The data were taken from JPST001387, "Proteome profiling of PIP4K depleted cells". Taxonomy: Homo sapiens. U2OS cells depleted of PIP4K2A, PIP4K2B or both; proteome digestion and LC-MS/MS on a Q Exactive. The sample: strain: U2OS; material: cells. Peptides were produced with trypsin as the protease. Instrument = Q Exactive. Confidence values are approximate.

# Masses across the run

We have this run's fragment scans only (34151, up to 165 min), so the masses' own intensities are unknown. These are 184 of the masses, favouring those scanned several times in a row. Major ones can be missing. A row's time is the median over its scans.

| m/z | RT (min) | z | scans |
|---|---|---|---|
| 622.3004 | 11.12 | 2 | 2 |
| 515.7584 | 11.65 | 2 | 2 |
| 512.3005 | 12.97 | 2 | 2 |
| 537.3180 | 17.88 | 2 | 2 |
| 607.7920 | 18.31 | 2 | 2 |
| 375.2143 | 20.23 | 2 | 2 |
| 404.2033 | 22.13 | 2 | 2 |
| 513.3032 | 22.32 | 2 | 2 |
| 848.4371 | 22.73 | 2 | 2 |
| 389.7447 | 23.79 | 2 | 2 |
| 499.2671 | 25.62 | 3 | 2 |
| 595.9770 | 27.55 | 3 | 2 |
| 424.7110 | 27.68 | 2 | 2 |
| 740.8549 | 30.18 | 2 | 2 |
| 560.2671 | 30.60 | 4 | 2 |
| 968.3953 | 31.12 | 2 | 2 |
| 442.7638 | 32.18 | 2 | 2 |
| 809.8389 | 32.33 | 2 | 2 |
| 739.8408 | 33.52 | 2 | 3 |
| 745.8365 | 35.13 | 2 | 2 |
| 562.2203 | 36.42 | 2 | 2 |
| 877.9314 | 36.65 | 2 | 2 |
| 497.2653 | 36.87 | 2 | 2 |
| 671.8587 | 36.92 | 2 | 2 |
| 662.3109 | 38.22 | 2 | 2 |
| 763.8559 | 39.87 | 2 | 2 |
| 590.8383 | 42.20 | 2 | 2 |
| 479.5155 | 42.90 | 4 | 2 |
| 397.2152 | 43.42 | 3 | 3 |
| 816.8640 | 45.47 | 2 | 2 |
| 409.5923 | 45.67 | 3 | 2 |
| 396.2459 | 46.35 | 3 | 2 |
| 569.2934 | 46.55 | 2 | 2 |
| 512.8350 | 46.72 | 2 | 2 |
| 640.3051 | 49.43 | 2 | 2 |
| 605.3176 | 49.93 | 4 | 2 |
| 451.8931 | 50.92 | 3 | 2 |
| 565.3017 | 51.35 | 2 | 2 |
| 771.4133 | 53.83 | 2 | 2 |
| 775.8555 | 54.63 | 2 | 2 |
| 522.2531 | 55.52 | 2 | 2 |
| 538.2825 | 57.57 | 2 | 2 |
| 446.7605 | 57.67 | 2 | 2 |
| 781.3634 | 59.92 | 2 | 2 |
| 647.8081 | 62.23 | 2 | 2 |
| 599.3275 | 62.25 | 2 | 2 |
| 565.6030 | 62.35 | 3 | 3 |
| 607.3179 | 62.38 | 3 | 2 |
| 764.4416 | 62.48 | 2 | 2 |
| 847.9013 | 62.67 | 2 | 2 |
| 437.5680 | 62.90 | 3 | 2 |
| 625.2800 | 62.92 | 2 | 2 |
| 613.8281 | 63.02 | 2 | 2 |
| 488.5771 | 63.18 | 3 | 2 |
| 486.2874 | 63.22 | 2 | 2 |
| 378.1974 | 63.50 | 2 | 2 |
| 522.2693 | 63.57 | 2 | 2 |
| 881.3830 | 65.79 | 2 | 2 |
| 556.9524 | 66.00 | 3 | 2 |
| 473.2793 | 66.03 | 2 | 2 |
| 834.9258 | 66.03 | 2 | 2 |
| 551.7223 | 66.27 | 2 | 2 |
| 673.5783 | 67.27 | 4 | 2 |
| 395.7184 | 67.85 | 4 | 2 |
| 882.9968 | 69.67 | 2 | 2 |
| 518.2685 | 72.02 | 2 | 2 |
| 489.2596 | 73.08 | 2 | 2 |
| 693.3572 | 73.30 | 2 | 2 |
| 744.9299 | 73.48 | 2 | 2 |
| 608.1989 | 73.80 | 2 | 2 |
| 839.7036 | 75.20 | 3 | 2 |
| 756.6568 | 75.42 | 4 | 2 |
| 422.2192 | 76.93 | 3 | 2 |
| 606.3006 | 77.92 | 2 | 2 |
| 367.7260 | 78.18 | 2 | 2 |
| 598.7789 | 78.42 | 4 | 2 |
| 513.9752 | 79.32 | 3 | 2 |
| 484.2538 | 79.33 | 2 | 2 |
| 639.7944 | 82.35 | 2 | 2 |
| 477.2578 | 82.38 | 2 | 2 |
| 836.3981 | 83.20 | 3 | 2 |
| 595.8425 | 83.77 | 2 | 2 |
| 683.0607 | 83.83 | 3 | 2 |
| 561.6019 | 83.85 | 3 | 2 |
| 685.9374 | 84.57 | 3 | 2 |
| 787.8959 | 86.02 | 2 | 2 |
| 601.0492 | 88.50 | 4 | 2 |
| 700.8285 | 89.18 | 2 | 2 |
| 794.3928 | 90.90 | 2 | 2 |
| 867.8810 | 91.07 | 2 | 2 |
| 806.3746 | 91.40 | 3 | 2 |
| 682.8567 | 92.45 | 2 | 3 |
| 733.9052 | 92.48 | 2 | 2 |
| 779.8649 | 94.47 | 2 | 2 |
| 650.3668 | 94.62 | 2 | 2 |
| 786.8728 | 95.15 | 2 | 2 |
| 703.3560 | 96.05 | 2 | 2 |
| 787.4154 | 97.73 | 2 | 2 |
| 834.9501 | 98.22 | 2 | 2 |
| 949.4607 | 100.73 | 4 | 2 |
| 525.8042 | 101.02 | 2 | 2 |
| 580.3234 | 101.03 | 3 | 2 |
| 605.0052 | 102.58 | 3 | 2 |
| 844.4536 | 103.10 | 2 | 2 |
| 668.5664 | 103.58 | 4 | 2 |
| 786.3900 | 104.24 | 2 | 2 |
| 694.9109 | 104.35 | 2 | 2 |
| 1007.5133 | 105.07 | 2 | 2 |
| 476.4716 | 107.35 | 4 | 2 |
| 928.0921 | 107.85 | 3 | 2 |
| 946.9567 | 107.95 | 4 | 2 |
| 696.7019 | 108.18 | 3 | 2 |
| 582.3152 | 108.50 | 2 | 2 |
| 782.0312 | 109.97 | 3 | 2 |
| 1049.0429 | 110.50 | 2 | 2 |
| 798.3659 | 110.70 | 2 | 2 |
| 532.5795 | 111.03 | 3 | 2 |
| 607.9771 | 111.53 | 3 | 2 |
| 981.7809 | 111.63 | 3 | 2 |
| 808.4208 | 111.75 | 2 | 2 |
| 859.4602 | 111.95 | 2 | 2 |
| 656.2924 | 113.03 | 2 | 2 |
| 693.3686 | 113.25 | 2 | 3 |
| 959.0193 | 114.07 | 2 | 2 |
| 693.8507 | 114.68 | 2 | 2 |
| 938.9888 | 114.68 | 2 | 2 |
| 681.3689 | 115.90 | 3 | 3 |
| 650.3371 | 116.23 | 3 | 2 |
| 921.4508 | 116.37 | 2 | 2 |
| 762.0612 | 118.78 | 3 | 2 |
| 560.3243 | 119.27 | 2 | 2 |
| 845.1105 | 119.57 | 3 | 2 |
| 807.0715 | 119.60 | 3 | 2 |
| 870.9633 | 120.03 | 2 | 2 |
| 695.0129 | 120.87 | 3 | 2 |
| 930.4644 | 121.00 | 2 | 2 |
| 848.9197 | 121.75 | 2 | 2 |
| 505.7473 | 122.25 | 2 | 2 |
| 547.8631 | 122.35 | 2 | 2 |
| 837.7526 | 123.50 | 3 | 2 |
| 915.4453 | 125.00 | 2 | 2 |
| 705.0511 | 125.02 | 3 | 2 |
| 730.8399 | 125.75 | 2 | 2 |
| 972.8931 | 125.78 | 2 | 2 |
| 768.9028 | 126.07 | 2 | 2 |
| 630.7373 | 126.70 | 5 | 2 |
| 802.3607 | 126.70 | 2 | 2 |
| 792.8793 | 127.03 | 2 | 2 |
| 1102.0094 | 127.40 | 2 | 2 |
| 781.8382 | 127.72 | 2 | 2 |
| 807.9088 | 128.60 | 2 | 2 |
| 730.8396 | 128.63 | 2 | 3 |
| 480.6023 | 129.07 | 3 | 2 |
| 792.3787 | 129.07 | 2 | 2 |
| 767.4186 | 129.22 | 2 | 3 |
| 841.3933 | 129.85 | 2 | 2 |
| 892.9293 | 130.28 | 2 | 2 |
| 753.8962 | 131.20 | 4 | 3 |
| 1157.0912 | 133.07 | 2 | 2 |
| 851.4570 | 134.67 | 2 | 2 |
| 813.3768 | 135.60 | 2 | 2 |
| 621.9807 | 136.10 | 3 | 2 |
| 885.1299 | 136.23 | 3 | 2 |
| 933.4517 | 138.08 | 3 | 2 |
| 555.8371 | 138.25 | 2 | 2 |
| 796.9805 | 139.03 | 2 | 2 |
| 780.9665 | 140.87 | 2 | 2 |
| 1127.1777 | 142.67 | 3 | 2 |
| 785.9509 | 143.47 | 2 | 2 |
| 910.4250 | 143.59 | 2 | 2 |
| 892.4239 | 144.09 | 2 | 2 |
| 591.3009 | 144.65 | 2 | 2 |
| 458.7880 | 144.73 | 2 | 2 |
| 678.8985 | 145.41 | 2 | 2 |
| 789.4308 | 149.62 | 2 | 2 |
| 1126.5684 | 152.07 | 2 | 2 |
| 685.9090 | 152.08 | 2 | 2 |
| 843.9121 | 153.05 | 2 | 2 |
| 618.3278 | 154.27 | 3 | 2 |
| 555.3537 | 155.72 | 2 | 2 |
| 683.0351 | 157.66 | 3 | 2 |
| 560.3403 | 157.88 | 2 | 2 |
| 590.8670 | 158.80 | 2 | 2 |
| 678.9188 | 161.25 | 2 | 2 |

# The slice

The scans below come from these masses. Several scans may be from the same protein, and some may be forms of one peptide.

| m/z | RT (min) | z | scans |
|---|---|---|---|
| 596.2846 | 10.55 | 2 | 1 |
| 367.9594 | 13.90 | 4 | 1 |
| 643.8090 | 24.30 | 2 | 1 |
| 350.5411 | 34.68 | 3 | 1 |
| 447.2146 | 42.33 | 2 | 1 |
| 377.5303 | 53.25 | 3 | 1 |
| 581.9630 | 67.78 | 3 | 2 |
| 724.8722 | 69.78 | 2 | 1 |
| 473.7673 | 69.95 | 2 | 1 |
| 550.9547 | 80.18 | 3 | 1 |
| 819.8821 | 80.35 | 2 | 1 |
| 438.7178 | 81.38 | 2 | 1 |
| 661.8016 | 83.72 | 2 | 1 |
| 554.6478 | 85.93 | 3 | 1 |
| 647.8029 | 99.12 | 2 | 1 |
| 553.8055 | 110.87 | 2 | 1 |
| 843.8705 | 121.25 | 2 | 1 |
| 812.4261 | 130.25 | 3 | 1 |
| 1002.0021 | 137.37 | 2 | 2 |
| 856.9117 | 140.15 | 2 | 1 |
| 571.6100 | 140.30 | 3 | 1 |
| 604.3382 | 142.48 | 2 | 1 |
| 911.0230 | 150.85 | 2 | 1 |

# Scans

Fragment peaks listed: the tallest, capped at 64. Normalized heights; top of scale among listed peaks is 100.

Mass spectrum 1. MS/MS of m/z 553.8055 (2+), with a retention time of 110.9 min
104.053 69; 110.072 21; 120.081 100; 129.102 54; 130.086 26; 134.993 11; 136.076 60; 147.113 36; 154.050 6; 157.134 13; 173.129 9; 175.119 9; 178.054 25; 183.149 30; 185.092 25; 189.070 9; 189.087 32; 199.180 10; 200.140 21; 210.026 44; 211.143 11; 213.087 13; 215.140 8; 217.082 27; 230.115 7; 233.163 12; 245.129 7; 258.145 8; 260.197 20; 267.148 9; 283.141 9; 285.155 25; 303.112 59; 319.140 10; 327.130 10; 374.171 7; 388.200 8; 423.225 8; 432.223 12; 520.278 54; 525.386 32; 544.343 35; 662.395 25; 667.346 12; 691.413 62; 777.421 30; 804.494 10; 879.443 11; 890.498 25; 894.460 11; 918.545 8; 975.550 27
Best candidate: MGNIFGNLLK
Confidence: 0.99
From: ADP-ribosylation factor 3 (ARF3, P61204)
Ion assignments: y1 +K 147.113 | y2 +L 260.197 | y5 +GNL 544.343 | y6 +F 691.413 | y7 +I 804.494 | y8 +N 918.545 | y9 +G 975.550 | b2 +MG 189.070 | b3 +N 303.112 | y1-H2O 129.102 | y1-NH3 130.086 | int(GNI) 285.155 | int(FGN) 319.140 | int(GNIF) 432.223 | imm M 104.053 | imm F 120.081

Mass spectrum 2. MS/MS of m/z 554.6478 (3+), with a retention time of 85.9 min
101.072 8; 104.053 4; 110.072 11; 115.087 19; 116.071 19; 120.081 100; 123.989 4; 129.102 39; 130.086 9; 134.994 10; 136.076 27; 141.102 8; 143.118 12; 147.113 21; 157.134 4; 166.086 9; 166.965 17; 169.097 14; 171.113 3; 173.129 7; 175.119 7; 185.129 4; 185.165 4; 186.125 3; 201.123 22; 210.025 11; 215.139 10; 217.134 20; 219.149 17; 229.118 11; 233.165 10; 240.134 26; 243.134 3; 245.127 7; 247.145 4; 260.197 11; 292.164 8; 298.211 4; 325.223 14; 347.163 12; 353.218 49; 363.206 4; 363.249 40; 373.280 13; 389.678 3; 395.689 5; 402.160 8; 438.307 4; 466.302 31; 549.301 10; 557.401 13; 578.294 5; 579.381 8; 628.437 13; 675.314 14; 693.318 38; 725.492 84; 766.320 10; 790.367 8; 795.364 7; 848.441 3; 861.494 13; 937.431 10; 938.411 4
Best candidate: YKASQDPFPAAIILK
Confidence: 0.99
From: Lymphokine-activated killer T-cell-originated protein kinase (PBK, Q96KB5)
Ion assignments: y1 +K 147.113 | y2 +L 260.197 | y3 +I 373.280 | y5 +AI 557.401 | y6 +A 628.437 | y7 +P 725.492 | y7++ 363.249 | b2 +YK 292.164 | b3 +A 363.206 | b5 +SQ 578.294 | b6 +D 693.318 | b6++ 347.163 | b7 +P 790.367 | b7++ 395.689 | b8 +F 937.431 | y1-H2O 129.102 | y1-NH3 130.086 | b6-H2O 675.314 | int(PA-CO) 141.102 | int(AI-CO) 157.134 | int(PA) 169.097 | int(AI) 185.129 | int(PF-CO) 217.134 | int(PAA) 240.134 | int(PF) 245.127 | int(AII) 298.211 | int(PAAI) 353.218 | int(ASQD) 402.160 | int(PAAII) 466.302 | int(PAAIIL) 579.381 | imm Q 101.072 | imm F 120.081 | imm Y 136.076

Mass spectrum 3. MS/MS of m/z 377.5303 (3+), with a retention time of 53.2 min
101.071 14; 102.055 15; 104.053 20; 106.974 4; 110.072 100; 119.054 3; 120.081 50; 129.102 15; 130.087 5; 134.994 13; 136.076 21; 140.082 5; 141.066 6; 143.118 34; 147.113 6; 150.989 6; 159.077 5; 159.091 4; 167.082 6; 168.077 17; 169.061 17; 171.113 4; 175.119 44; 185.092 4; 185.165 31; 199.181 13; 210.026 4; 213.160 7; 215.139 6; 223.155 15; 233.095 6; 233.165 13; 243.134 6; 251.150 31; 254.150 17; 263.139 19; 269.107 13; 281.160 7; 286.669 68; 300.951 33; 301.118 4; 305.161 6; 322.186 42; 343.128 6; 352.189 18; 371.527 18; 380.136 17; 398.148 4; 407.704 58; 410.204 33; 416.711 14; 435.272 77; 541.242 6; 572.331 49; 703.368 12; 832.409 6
Best candidate: QGIEMHLFR
Confidence: 0.99
From: Beta-2-syntrophin (SNTB2, Q13425)
Ion assignments: y1 +R 175.119 | y2 +F 322.186 | y3 +L 435.272 | y4 +H 572.331 | y4++ 286.669 | y5 +M 703.368 | y5++ 352.189 | y6 +E 832.409 | y6++ 416.711 | y2-NH3 305.161 | y6-H2O++ 407.704 | b2-H2O 168.077 | b2-NH3 169.061 | b3-H2O 281.160 | b4-H2O 410.204 | b5-H2O 541.242 | a1 101.071 | prec-H2O+++ 371.527 | int(GI-CO) 143.118 | int(GI) 171.113 | int(IE-CO) 215.139 | int(HL-CO) 223.155 | int(IE) 243.134 | int(HL) 251.150 | int(MH) 269.107 | int(EMH-H2O) 380.136 | int(EMH) 398.148 | imm E 102.055 | imm M 104.053 | imm H 110.072 | imm F 120.081

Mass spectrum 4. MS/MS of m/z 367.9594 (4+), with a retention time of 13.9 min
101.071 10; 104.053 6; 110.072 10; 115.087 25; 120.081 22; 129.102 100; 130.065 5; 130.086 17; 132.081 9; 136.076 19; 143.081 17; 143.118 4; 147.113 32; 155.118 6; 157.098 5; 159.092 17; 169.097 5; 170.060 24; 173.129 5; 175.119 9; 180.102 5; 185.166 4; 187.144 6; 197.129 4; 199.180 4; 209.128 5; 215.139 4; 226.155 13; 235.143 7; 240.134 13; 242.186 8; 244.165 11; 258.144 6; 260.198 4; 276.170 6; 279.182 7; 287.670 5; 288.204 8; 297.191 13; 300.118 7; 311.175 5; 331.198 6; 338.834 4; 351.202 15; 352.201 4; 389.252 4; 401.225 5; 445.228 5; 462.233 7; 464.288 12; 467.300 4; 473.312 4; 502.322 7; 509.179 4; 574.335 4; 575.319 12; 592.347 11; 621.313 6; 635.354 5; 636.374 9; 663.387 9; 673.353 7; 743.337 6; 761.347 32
Best candidate: KPAAVLKPSDWEK
Confidence: 0.99
From: 5'-3' exoribonuclease 2 (XRN2, Q9H0D6)
Ion assignments: y1 +K 147.113 | y3 +WE 462.233 | y6 +PSD 761.347 | y7++ +K 445.228 | b2 +KP 226.155 | b3 +A 297.191 | b5 +AV 467.300 | y1-H2O 129.102 | y1-NH3 130.086 | y2-H2O 258.144 | y6-H2O 743.337 | b2-NH3 209.128 | b3-H2O 279.182 | b4-NH3 351.202 | int(PAA) 240.134 | int(PSD) 300.118 | imm W 159.092

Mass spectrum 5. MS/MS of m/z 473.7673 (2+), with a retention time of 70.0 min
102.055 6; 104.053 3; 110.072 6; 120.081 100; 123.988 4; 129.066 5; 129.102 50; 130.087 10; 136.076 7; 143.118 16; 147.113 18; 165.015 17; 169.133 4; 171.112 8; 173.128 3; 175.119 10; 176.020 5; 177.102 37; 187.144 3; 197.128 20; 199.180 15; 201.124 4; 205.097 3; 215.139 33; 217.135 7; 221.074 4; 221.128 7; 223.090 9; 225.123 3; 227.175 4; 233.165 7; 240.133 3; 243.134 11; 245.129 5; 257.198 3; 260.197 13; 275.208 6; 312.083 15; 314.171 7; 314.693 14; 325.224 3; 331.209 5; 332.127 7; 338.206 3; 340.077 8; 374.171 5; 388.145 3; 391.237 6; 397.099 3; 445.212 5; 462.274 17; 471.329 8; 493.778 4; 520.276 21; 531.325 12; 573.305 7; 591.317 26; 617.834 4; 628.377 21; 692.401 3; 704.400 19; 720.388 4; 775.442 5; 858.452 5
Best candidate: EIIEAMLK
Confidence: 0.99
From: Lysosome membrane protein 2 (SCARB2, Q14108)
Ion assignments: y1 +K 147.113 | y2 +L 260.197 | y3 +M 391.237 | y4 +A 462.274 | y5 +E 591.317 | y6 +I 704.400 | b2 +EI 243.134 | y1-H2O 129.102 | y1-NH3 130.087 | y5-H2O 573.305 | b2-H2O 225.123 | b3-H2O 338.206 | a1 102.055 | a2 215.139 | int(IEA) 314.171 | int(EAM) 332.127 | int(IEAM) 445.212 | imm M 104.053

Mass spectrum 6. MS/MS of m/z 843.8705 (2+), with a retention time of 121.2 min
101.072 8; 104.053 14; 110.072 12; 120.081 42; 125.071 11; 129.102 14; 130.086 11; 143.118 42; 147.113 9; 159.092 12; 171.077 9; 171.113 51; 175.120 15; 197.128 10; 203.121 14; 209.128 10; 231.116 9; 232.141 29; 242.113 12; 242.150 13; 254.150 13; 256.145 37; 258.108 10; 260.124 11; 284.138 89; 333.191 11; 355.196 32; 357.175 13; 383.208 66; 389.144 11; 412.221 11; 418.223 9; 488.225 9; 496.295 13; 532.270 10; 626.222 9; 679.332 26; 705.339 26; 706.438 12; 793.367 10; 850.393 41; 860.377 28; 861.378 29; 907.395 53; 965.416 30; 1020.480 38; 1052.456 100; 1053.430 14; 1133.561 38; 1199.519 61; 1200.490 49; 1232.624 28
Best candidate: VAADMFSDGNFNWGR
Confidence: 0.99
From: Apoptosis regulator BAX (BAX, Q07812)
Ion assignments: y1 +R 175.120 | y2 +G 232.141 | y3 +W 418.223 | y4 +N 532.270 | y5 +F 679.332 | y6 +N 793.367 | y7 +G 850.393 | y8 +D 965.416 | y9 +S 1052.456 | y10 +F 1199.519 | b2 +VA 171.113 | b3 +A 242.150 | b4 +D 357.175 | b5 +M 488.225 | a2 143.118 | int(AAD) 258.108 | imm M 104.053 | imm F 120.081 | imm W 159.092

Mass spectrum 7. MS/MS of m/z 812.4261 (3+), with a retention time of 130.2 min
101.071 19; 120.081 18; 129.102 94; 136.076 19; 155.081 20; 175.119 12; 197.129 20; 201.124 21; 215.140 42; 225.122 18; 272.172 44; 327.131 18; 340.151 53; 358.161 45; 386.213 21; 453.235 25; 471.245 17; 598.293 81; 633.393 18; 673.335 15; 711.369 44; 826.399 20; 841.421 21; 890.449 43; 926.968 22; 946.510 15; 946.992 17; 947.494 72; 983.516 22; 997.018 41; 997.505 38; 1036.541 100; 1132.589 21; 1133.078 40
Best candidate: ELDILLQDTTKEPLDLPDNPR
Confidence: 0.90
From: Charged multivesicular body protein 7 (CHMP7, Q8WUX9)
Ion assignments: y1 +R 175.119 | y2 +P 272.172 | y3 +N 386.213 | y5 +PD 598.293 | y6 +L 711.369 | y7 +D 826.399 | y9 +PL 1036.541 | b3 +ELD 358.161 | b4 +I 471.245 | b2-H2O 225.122 | b3-H2O 340.151 | b4-H2O 453.235 | a2 215.140 | int(PDN) 327.131 | imm Q 101.071

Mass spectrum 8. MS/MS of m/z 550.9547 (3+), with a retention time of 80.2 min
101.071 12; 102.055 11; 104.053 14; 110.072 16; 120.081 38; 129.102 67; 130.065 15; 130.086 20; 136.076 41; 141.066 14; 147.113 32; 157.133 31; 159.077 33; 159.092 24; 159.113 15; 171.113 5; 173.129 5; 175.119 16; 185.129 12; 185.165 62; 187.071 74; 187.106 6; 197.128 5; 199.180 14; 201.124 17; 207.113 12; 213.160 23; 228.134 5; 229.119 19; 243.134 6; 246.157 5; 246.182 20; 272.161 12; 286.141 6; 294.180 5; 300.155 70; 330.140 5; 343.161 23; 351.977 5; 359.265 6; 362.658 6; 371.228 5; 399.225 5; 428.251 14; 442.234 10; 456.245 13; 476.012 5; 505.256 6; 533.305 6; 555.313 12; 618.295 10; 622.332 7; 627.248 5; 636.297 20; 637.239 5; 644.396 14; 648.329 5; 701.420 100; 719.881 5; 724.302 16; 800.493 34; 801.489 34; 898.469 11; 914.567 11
Best candidate: unknown
Part of the spectrum fits: GELVGGLDIVK/2 at m/z 550.32, with y1 147.113 | b2 187.071 | y2 246.182 | b3 300.155 | y3 359.265 | b4 399.225 | b5 456.245 | y6 644.396 | y7 701.420 | y8 800.493

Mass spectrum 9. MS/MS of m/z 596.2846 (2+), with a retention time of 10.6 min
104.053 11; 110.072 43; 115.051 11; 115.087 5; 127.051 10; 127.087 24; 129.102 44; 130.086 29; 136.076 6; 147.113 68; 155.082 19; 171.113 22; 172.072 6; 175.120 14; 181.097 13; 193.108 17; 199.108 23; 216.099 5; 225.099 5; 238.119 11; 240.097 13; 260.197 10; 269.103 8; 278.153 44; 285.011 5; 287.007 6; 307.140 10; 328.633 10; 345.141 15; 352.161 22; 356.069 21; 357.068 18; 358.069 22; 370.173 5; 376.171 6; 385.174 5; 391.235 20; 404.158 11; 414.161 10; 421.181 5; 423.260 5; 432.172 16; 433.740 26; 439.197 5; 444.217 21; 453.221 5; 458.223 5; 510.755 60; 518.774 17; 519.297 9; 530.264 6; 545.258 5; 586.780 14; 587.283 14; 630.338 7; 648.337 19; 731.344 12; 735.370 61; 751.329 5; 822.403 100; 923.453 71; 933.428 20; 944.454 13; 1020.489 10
Best candidate: GGGPTSSEQIMK
Confidence: 0.99
From: Apoptosis regulator BAX (BAX, Q07812)
Ion assignments: y1 +K 147.113 | y2 +M 278.153 | y3 +I 391.235 | y4 +Q 519.297 | y5 +E 648.337 | y6 +S 735.370 | y7 +S 822.403 | y8 +T 923.453 | y9++ +P 510.755 | b2 +GG 115.051 | b3 +G 172.072 | b5 +PT 370.173 | y1-H2O 129.102 | y1-NH3 130.086 | y8-H2O++ 453.221 | y10-H2O++ 530.264 | b5-H2O 352.161 | b6-H2O 439.197 | prec-H2O++ 587.283 | int(GP-CO) 127.087 | int(GP) 155.082 | int(PT-CO) 171.113 | int(PT-H2O) 181.097 | int(PT) 199.108 | int(SEQ) 345.141 | int(SSEQ) 432.172 | int(SEQI) 458.223 | imm M 104.053

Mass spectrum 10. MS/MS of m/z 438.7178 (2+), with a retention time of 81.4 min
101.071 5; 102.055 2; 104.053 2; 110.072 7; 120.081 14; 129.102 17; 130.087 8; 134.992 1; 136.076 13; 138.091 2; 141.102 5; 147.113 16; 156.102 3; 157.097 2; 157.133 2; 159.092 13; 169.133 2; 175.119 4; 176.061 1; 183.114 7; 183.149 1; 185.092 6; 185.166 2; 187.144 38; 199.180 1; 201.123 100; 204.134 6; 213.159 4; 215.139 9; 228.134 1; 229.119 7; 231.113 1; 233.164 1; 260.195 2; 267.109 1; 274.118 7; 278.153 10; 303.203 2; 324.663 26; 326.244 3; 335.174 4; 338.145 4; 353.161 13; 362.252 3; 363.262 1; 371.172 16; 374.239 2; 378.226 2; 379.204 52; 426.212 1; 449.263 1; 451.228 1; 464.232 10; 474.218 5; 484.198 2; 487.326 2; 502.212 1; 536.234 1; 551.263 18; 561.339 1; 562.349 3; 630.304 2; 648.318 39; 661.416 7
Best candidate: DLPSWMK
Confidence: 0.99
From: DNA-dependent protein kinase catalytic subunit (PRKDC, P78527)
Ion assignments: y1 +K 147.113 | y2 +M 278.153 | y3 +W 464.232 | y4 +S 551.263 | y5 +P 648.318 | y5++ 324.663 | b2 +DL 229.119 | y1-H2O 129.102 | y1-NH3 130.087 | y5-H2O 630.304 | a2 201.123 | int(PS-CO) 157.097 | int(PS) 185.092 | int(SW) 274.118 | int(PSW-H2O) 353.161 | int(PSW) 371.172 | int(PSWM) 502.212 | imm M 104.053 | imm W 159.092

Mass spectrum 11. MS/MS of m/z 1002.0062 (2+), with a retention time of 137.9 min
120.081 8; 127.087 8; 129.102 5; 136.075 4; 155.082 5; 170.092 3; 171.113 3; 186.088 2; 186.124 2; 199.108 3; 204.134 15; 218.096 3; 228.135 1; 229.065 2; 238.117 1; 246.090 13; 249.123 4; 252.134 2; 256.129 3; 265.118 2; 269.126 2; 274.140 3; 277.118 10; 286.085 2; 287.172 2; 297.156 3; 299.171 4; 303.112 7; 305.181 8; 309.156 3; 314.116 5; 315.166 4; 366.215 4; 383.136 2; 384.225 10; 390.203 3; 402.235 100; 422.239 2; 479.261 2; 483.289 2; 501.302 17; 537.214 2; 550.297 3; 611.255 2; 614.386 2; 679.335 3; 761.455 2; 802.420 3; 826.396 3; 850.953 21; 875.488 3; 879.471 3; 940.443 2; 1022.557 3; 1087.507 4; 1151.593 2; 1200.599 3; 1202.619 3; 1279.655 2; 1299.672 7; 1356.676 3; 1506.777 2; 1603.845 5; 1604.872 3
Best candidate: NMGPPGGLQEFNFIVPTGK
Confidence: 0.99
From: Far upstream element-binding protein 1 (FUBP1, Q96AE4)
Ion assignments: y2 +GK 204.134 | y3 +T 305.181 | y4 +P 402.235 | y5 +V 501.302 | y6 +I 614.386 | y7 +F 761.455 | y9 +FN 1022.557 | y11 +QE 1279.655 | y15 1603.845 | y15++ 802.420 | y16++ +P 850.953 | y17++ +G 879.471 | b2 +NM 246.090 | b3 +G 303.112 | b7 611.255 | y1-H2O 129.102 | y2-H2O 186.124 | y3-H2O 287.172 | y4-H2O 384.225 | y5-H2O 483.289 | b2-NH3 229.065 | b3-NH3 286.085 | b4-NH3 383.136 | b6-NH3 537.214 | a2 218.096 | int(GP-CO) 127.087 | int(GP) 155.082 | int(GL) 171.113 | int(PT) 199.108 | int(GGL) 228.135 | int(PTG-H2O) 238.117 | int(EF-CO) 249.123 | int(GPP) 252.134 | int(PTG) 256.129 | int(EF) 277.118 | int(GLQ) 299.171 | int(GPPG) 309.156 | int(PPGGL) 422.239 | int(PPGGLQ) 550.297 | imm F 120.081

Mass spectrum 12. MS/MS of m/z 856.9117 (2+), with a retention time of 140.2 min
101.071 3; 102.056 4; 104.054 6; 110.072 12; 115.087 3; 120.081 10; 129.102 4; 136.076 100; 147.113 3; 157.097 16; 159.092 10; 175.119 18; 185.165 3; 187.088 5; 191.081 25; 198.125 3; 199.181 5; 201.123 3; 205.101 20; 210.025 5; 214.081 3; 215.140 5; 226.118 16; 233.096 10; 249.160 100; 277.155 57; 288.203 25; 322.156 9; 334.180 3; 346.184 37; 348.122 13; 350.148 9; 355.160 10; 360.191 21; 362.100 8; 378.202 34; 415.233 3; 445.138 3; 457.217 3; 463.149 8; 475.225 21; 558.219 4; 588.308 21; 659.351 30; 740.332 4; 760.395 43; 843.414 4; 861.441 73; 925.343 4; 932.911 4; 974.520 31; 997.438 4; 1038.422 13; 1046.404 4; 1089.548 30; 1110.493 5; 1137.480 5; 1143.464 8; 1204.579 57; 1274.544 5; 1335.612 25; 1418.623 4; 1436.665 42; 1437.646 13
Best candidate: YLTMDDLTTALEGNR
Confidence: 0.99
From: Branched-chain-amino-acid aminotransferase, cytosolic (BCAT1, P54687)
Ion assignments: y1 +R 175.119 | y3 +GN 346.184 | y4 +E 475.225 | y5 +L 588.308 | y6 +A 659.351 | y7 +T 760.395 | y8 +T 861.441 | y9 +L 974.520 | y10 +D 1089.548 | y11 +D 1204.579 | y12 +M 1335.612 | y13 +T 1436.665 | b2 +YL 277.155 | b3 +T 378.202 | y4-H2O 457.217 | b3-H2O 360.191 | a2 249.160 | int(TM-CO) 205.101 | int(LT) 215.140 | int(TM) 233.096 | int(TMD) 348.122 | int(MDD) 362.100 | int(TMDD) 463.149 | imm E 102.056 | imm M 104.054 | imm Y 136.076

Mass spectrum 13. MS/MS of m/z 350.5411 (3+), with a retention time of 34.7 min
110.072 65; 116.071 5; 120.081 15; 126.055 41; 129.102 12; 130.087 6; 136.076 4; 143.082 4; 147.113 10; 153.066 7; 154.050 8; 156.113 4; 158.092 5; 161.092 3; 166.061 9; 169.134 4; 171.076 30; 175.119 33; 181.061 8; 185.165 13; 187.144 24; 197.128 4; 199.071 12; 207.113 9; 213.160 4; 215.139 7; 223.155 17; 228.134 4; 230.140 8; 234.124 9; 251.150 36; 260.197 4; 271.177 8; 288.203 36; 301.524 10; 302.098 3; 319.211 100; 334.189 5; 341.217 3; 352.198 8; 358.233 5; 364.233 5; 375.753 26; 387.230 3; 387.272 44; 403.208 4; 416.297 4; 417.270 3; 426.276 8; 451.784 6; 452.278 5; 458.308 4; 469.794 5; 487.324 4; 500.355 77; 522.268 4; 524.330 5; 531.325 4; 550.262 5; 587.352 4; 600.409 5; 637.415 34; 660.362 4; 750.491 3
Best candidate: no reliable match

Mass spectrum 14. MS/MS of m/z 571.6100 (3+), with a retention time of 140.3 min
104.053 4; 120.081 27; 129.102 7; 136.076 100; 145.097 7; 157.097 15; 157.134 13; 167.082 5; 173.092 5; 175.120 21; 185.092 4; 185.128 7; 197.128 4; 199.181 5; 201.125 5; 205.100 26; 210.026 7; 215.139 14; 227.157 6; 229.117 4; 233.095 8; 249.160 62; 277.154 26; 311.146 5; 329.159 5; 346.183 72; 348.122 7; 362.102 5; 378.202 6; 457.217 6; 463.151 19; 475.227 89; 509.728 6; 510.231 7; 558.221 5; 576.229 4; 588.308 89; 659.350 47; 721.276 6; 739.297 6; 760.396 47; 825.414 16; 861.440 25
The same neutral mass as scan 12, in a different charge state and at about the same time. Recurring here: scan 12's b3, y1, y3, y4, y5, y6, y7 and y8.
Best candidate: YLTMDDLTTALEGNR
Confidence: 0.99
From: Branched-chain-amino-acid aminotransferase, cytosolic (BCAT1, P54687)
Ion assignments: y1 +R 175.120 | y3 +GN 346.183 | y4 +E 475.227 | y5 +L 588.308 | y6 +A 659.350 | y7 +T 760.396 | y8 +T 861.440 | b2 +YL 277.154 | b3 +T 378.202 | b6 +MDD 739.297 | y3-NH3 329.159 | y4-H2O 457.217 | a2 249.160 | int(TA-CO) 145.097 | int(AL-CO) 157.134 | int(TA) 173.092 | int(AL) 185.128 | int(LT-H2O) 197.128 | int(DL-CO) 201.125 | int(TM-CO) 205.100 | int(LT) 215.139 | int(DL) 229.117 | int(TM) 233.095 | int(TMD) 348.122 | int(MDD) 362.102 | int(TMDD) 463.151 | imm M 104.053 | imm Y 136.076

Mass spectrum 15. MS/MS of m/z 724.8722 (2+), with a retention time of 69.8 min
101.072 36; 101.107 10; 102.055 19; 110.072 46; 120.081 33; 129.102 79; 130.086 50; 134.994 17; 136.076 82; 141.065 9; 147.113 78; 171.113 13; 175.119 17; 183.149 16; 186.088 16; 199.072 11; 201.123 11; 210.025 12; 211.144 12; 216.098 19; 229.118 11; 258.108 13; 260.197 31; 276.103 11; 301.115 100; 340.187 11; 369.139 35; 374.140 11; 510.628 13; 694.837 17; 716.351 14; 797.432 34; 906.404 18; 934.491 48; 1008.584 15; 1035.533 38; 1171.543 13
Best candidate: ANDLTHSLSSYLK
Confidence: 0.99
From: Protein CMSS1 (CMSS1, Q9BQ75)
Ion assignments: y1 +K 147.113 | y2 +L 260.197 | y7 797.432 | y8 +H 934.491 | y9 +T 1035.533 | b2 +AN 186.088 | b3 +D 301.115 | y1-H2O 129.102 | y1-NH3 130.086 | b11-H2O 1171.543 | prec-NH3++ 716.351 | int(SL) 201.123 | int(DL) 229.118 | imm K 101.107 | imm H 110.072 | imm Y 136.076

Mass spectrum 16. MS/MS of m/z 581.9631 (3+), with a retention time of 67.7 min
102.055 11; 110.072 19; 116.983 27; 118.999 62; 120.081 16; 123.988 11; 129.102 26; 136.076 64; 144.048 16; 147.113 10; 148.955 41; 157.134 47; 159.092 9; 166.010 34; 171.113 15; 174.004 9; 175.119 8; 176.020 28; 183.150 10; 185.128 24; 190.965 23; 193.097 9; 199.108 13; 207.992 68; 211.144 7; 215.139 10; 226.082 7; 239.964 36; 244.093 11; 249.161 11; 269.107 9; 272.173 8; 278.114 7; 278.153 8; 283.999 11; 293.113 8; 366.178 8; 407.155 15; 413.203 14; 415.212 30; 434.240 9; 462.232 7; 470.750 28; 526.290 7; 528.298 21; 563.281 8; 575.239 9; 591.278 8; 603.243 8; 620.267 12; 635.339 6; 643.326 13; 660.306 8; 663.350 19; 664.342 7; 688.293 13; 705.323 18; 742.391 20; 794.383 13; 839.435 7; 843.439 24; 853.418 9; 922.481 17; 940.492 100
Best candidate: LAGGYENVPTVDIHMK
Confidence: 0.99
From: Multifunctional procollagen lysine hydroxylase and glycosyltransferase LH3 (PLOD3, O60568)
Ion assignments: y1 +K 147.113 | y2 +M 278.153 | y3 +H 415.212 | y4 +I 528.298 | y5 +D 643.326 | y6 +V 742.391 | y7 +T 843.439 | y8 +P 940.492 | y8++ 470.750 | b2 +LA 185.128 | b5 +GGY 462.232 | b6 +E 591.278 | b7 +N 705.323 | y1-H2O 129.102 | y8-H2O 922.481 | b7-NH3 688.293 | a2 157.134 | a5 434.240 | a6 563.281 | int(GGY) 278.114 | int(DIH) 366.178 | int(YEN) 407.155 | int(PTVD) 413.203 | int(PTVDI) 526.290 | int(PTVDIH) 663.350 | imm E 102.055 | imm H 110.072 | imm Y 136.076

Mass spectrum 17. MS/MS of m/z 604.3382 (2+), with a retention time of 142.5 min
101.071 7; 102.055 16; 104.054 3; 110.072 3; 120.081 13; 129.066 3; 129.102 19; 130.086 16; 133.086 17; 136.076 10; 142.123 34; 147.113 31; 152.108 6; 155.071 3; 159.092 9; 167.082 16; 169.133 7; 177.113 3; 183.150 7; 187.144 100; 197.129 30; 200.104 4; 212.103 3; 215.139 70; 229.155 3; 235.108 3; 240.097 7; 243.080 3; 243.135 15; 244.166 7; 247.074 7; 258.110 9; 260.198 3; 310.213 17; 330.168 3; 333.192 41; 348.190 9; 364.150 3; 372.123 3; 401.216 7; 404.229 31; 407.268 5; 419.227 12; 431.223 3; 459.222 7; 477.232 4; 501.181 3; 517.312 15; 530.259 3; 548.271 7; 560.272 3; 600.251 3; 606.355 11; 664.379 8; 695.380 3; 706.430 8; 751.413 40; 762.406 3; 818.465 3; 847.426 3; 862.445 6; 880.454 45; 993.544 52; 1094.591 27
Best candidate: ITLESFLAWK
Confidence: 0.99
From: Zinc finger CCCH domain-containing protein 15 (ZC3H15, Q8WU90)
Ion assignments: y1 +K 147.113 | y2 +W 333.192 | y3 +A 404.229 | y4 +L 517.312 | y5 +F 664.379 | y6 +S 751.413 | y7 +E 880.454 | y8 +L 993.544 | y9 +T 1094.591 | b2 +IT 215.139 | y1-H2O 129.102 | y1-NH3 130.086 | y7-H2O 862.445 | b2-H2O 197.129 | b3-H2O 310.213 | a2 187.144 | int(SF) 235.108 | int(LE) 243.135 | int(LES) 330.168 | int(SFL) 348.190 | int(ESF) 364.150 | int(SFLA) 419.227 | int(LESF) 477.232 | imm E 102.055 | imm F 120.081 | imm W 159.092

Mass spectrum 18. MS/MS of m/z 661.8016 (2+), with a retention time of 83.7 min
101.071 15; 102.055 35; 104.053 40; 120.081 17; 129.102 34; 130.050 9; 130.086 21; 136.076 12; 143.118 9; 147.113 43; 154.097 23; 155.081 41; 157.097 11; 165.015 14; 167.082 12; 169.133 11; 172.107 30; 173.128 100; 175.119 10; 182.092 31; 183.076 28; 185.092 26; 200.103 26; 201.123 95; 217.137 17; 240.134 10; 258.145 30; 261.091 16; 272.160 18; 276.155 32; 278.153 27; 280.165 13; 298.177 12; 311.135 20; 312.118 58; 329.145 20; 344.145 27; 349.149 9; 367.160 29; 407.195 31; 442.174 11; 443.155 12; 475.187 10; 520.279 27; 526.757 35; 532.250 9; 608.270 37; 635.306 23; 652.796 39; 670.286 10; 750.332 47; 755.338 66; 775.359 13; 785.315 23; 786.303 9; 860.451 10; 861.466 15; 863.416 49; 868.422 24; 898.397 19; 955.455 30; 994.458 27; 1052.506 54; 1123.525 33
Best candidate: QAEMLDDLMEK
Confidence: 0.99
From: Adenylate kinase 2, mitochondrial (AK2, P54819)
Ion assignments: y1 +K 147.113 | y2 +E 276.155 | y3 +M 407.195 | y4 +L 520.279 | y5 +D 635.306 | y6 +D 750.332 | y7 +L 863.416 | y8 +M 994.458 | b2 +QA 200.103 | b3 +E 329.145 | y1-H2O 129.102 | y1-NH3 130.086 | y2-H2O 258.145 | y6-NH3++ 367.160 | b2-H2O 182.092 | b2-NH3 183.076 | b3-H2O 311.135 | b3-NH3 312.118 | b4-H2O 442.174 | b4-NH3 443.155 | b6-H2O 670.286 | b7-H2O 785.315 | b7-NH3 786.303 | b8-H2O 898.397 | a1 101.071 | a2 172.107 | prec-H2O++ 652.796 | int(EM) 261.091 | int(LDD) 344.145 | int(MLDD) 475.187 | imm E 102.055 | imm M 104.053

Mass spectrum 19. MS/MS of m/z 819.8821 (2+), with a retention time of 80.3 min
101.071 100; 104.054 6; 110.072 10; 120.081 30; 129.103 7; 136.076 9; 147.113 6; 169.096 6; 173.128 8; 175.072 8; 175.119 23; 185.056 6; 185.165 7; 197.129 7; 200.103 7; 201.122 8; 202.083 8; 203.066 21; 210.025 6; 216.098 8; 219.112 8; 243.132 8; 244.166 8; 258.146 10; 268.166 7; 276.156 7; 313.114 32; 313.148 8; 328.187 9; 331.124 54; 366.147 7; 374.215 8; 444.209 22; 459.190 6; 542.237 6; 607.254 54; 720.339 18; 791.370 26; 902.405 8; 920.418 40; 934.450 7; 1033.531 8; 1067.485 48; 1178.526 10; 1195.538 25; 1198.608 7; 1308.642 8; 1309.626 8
Best candidate: DSQLQFEAISDEEK
Confidence: 0.99
From: DNA primase large subunit (PRIM2, P49643)
Ion assignments: y1 +K 147.113 | y2 +E 276.156 | y5 +SDE 607.254 | y6 +I 720.339 | y7 +A 791.370 | y8 +E 920.418 | y9 +F 1067.485 | y10 +Q 1195.538 | y11 +L 1308.642 | b2 +DS 203.066 | b3 +Q 331.124 | b4 +L 444.209 | y1-H2O 129.103 | y2-H2O 258.146 | y10-NH3 1178.526 | b2-H2O 185.056 | b3-H2O 313.114 | b8-NH3 902.405 | a2 175.072 | int(IS-CO) 173.128 | int(IS) 201.122 | int(SQ) 216.098 | imm Q 101.071 | imm F 120.081

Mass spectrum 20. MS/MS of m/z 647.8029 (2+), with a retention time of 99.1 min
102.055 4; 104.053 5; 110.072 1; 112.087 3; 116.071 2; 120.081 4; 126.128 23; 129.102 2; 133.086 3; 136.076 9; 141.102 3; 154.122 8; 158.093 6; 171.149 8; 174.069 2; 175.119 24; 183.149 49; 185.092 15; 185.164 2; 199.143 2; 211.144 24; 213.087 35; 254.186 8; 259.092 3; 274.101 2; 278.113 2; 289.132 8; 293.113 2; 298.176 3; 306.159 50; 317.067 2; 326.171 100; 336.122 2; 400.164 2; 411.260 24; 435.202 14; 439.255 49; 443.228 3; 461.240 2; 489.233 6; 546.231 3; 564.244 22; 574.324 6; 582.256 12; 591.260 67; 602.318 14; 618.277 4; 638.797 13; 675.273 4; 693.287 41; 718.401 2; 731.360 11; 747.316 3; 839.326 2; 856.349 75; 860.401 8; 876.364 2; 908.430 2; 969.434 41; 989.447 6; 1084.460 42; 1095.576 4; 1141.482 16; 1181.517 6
Best candidate: DLPYEEEIMR
Confidence: 0.85
Alternative assignments: DPLYEEEIMR, probability 0.05; LDPYEEEIMR, probability 0.05
From: Pre-mRNA-splicing factor SYF1 (XAB2, Q9HCS7)
Ion assignments under the best match: y1 +R 175.119 | y2 +M 306.159 | y7 969.434 | b3 +DLP 326.171 | b4 +Y 489.233 | b5 +E 618.277 | b6 +E 747.316 | b7 +E 876.364 | b8 +I 989.447 | y1-NH3 158.093 | y2-NH3 289.132 | a3 298.176 | a4 461.240 | prec-H2O++ 638.797 | imm E 102.055 | imm M 104.053 | imm R-NH3 112.087 | imm Y 136.076

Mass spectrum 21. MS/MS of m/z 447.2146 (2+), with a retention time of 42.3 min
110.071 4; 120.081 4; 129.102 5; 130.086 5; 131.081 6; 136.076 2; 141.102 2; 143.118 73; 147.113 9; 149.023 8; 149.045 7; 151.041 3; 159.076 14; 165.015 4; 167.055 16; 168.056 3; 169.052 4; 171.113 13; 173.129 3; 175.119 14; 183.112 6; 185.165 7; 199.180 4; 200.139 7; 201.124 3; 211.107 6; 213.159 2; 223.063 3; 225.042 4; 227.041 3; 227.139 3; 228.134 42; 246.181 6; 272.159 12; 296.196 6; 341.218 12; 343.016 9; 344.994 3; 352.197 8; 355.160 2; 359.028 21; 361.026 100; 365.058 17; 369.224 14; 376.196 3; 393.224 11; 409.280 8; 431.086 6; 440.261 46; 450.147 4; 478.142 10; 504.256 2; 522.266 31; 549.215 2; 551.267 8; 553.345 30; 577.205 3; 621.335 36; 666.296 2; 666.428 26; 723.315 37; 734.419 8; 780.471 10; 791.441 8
Best candidate: GLGDC[Carbamidomethyl]IMK
Confidence: 0.90
From: ADP/ATP translocase 4 (SLC25A31, Q9H0C2)
Ion assignments: y1 +K 147.113 | y4 +C[Carbamidomethyl]IM 551.267 | y5 +D 666.296 | y6 +G 723.315 | b2 +GL 171.113 | b3 +G 228.134 | y1-H2O 129.102 | y1-NH3 130.086 | a2 143.118 | a3 200.139
Likely co-fragmented peptide: TGLVEFAR/2 at m/z 446.75, with b2 159.076 | y1 175.119 | b3 272.159 | y3 393.224 | y4 522.266 | y5 621.335 | y6 734.419 | y7 791.441

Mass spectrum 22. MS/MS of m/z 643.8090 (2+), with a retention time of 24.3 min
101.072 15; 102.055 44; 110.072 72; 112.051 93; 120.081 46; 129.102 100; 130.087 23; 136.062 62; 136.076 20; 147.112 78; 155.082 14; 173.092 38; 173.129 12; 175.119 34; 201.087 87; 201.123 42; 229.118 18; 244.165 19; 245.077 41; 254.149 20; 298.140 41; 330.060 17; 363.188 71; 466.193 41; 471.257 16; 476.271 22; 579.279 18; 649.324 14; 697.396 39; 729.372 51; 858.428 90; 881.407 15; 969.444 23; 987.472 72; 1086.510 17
Best candidate: EAVEEN[Ammonia-loss]GVITDK
Confidence: 0.70
From: Lymphokine-activated killer T-cell-originated protein kinase (PBK, Q96KB5), if the peptide is right
Ion assignments: y1 +K 147.112 | y3 +TD 363.188 | y4 +I 476.271 | y7 +N[Ammonia-loss]GV 729.372 | y8 +E 858.428 | y9 +E 987.472 | y10 +V 1086.510 | y11++ +A 579.279 | b2 +EA 201.087 | y1-H2O 129.102 | y1-NH3 130.087 | y9-H2O 969.444 | a1 102.055 | a2 173.092 | int(VE-CO) 201.123 | int(VE) 229.118

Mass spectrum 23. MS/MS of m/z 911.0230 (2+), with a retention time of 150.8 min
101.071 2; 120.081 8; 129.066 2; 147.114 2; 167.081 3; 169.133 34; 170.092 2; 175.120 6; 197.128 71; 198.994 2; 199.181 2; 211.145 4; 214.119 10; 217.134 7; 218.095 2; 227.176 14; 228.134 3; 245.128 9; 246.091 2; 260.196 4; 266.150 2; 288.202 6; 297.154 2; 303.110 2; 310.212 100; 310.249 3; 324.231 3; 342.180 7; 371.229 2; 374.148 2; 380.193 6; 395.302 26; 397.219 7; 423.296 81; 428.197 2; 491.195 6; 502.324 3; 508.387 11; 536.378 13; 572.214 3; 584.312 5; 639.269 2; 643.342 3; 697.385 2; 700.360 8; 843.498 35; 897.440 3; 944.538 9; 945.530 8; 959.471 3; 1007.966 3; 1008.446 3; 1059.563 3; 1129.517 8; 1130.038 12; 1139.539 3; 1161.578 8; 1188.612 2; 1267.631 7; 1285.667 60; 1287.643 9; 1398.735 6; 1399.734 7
Best candidate: PVILLPEDTPPFLELK
Confidence: 0.90
From: DNA mismatch repair protein Msh6 (MSH6, P52701)
Ion assignments: y1 +K 147.114 | y2 +L 260.196 | y4 +LE 502.324 | y7 +PPF 843.498 | y8 +T 944.538 | y9 +D 1059.563 | y10 +E 1188.612 | y11 +P 1285.667 | y11++ 643.342 | y12 +L 1398.735 | b2 +PV 197.128 | b3 +I 310.212 | b4 +L 423.296 | b5 +L 536.378 | y3-H2O 371.229 | a2 169.133 | a4 395.302 | a5 508.387 | int(IL-CO) 199.181 | int(LP) 211.145 | int(PF-CO) 217.134 | int(IL) 227.176 | int(PF) 245.128 | int(LLP) 324.231 | int(PPF) 342.180 | imm F 120.081 | y12 M+1 1399.734

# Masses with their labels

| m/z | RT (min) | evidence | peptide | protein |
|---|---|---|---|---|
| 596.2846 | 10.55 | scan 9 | GGGPTSSEQIMK | BAX |
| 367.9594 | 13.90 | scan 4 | KPAAVLKPSDWEK | XRN2 |
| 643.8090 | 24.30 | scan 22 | EAVEEN[Ammonia-loss]GVITDK (uncertain) | PBK, if the peptide is right |
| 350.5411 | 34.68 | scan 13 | unassigned | - |
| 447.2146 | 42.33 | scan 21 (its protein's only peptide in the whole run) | GLGDC[Carbamidomethyl]IMK | SLC25A31 (rests on one peptide) |
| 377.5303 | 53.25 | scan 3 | QGIEMHLFR | SNTB2 |
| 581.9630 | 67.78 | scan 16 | LAGGYENVPTVDIHMK | PLOD3 |
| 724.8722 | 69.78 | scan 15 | ANDLTHSLSSYLK | CMSS1 |
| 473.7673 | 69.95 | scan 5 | EIIEAMLK | SCARB2 |
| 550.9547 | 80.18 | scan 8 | unassigned | - |
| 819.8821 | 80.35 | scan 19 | DSQLQFEAISDEEK | PRIM2 |
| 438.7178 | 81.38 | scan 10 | DLPSWMK | PRKDC |
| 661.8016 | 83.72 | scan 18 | QAEMLDDLMEK | AK2 |
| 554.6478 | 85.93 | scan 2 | YKASQDPFPAAIILK | PBK |
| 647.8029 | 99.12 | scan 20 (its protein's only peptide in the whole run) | DLPYEEEIMR | XAB2 (rests on one peptide) |
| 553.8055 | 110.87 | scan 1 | MGNIFGNLLK | ARF3 |
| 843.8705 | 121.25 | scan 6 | VAADMFSDGNFNWGR | BAX |
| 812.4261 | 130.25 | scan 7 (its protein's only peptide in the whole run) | ELDILLQDTTKEPLDLPDNPR | CHMP7 (rests on one peptide) |
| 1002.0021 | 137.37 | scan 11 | NMGPPGGLQEFNFIVPTGK | FUBP1 |
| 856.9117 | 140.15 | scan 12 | YLTMDDLTTALEGNR | BCAT1 |
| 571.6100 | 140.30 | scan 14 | YLTMDDLTTALEGNR | BCAT1 |
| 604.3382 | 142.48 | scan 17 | ITLESFLAWK | ZC3H15 |
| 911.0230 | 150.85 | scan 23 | PVILLPEDTPPFLELK | MSH6 |

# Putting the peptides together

- Scans 6 and 9: 2 peptides of Apoptosis regulator BAX (BAX, Q07812). These scans cover residues 10-21 and 95-109 of its 192 residues.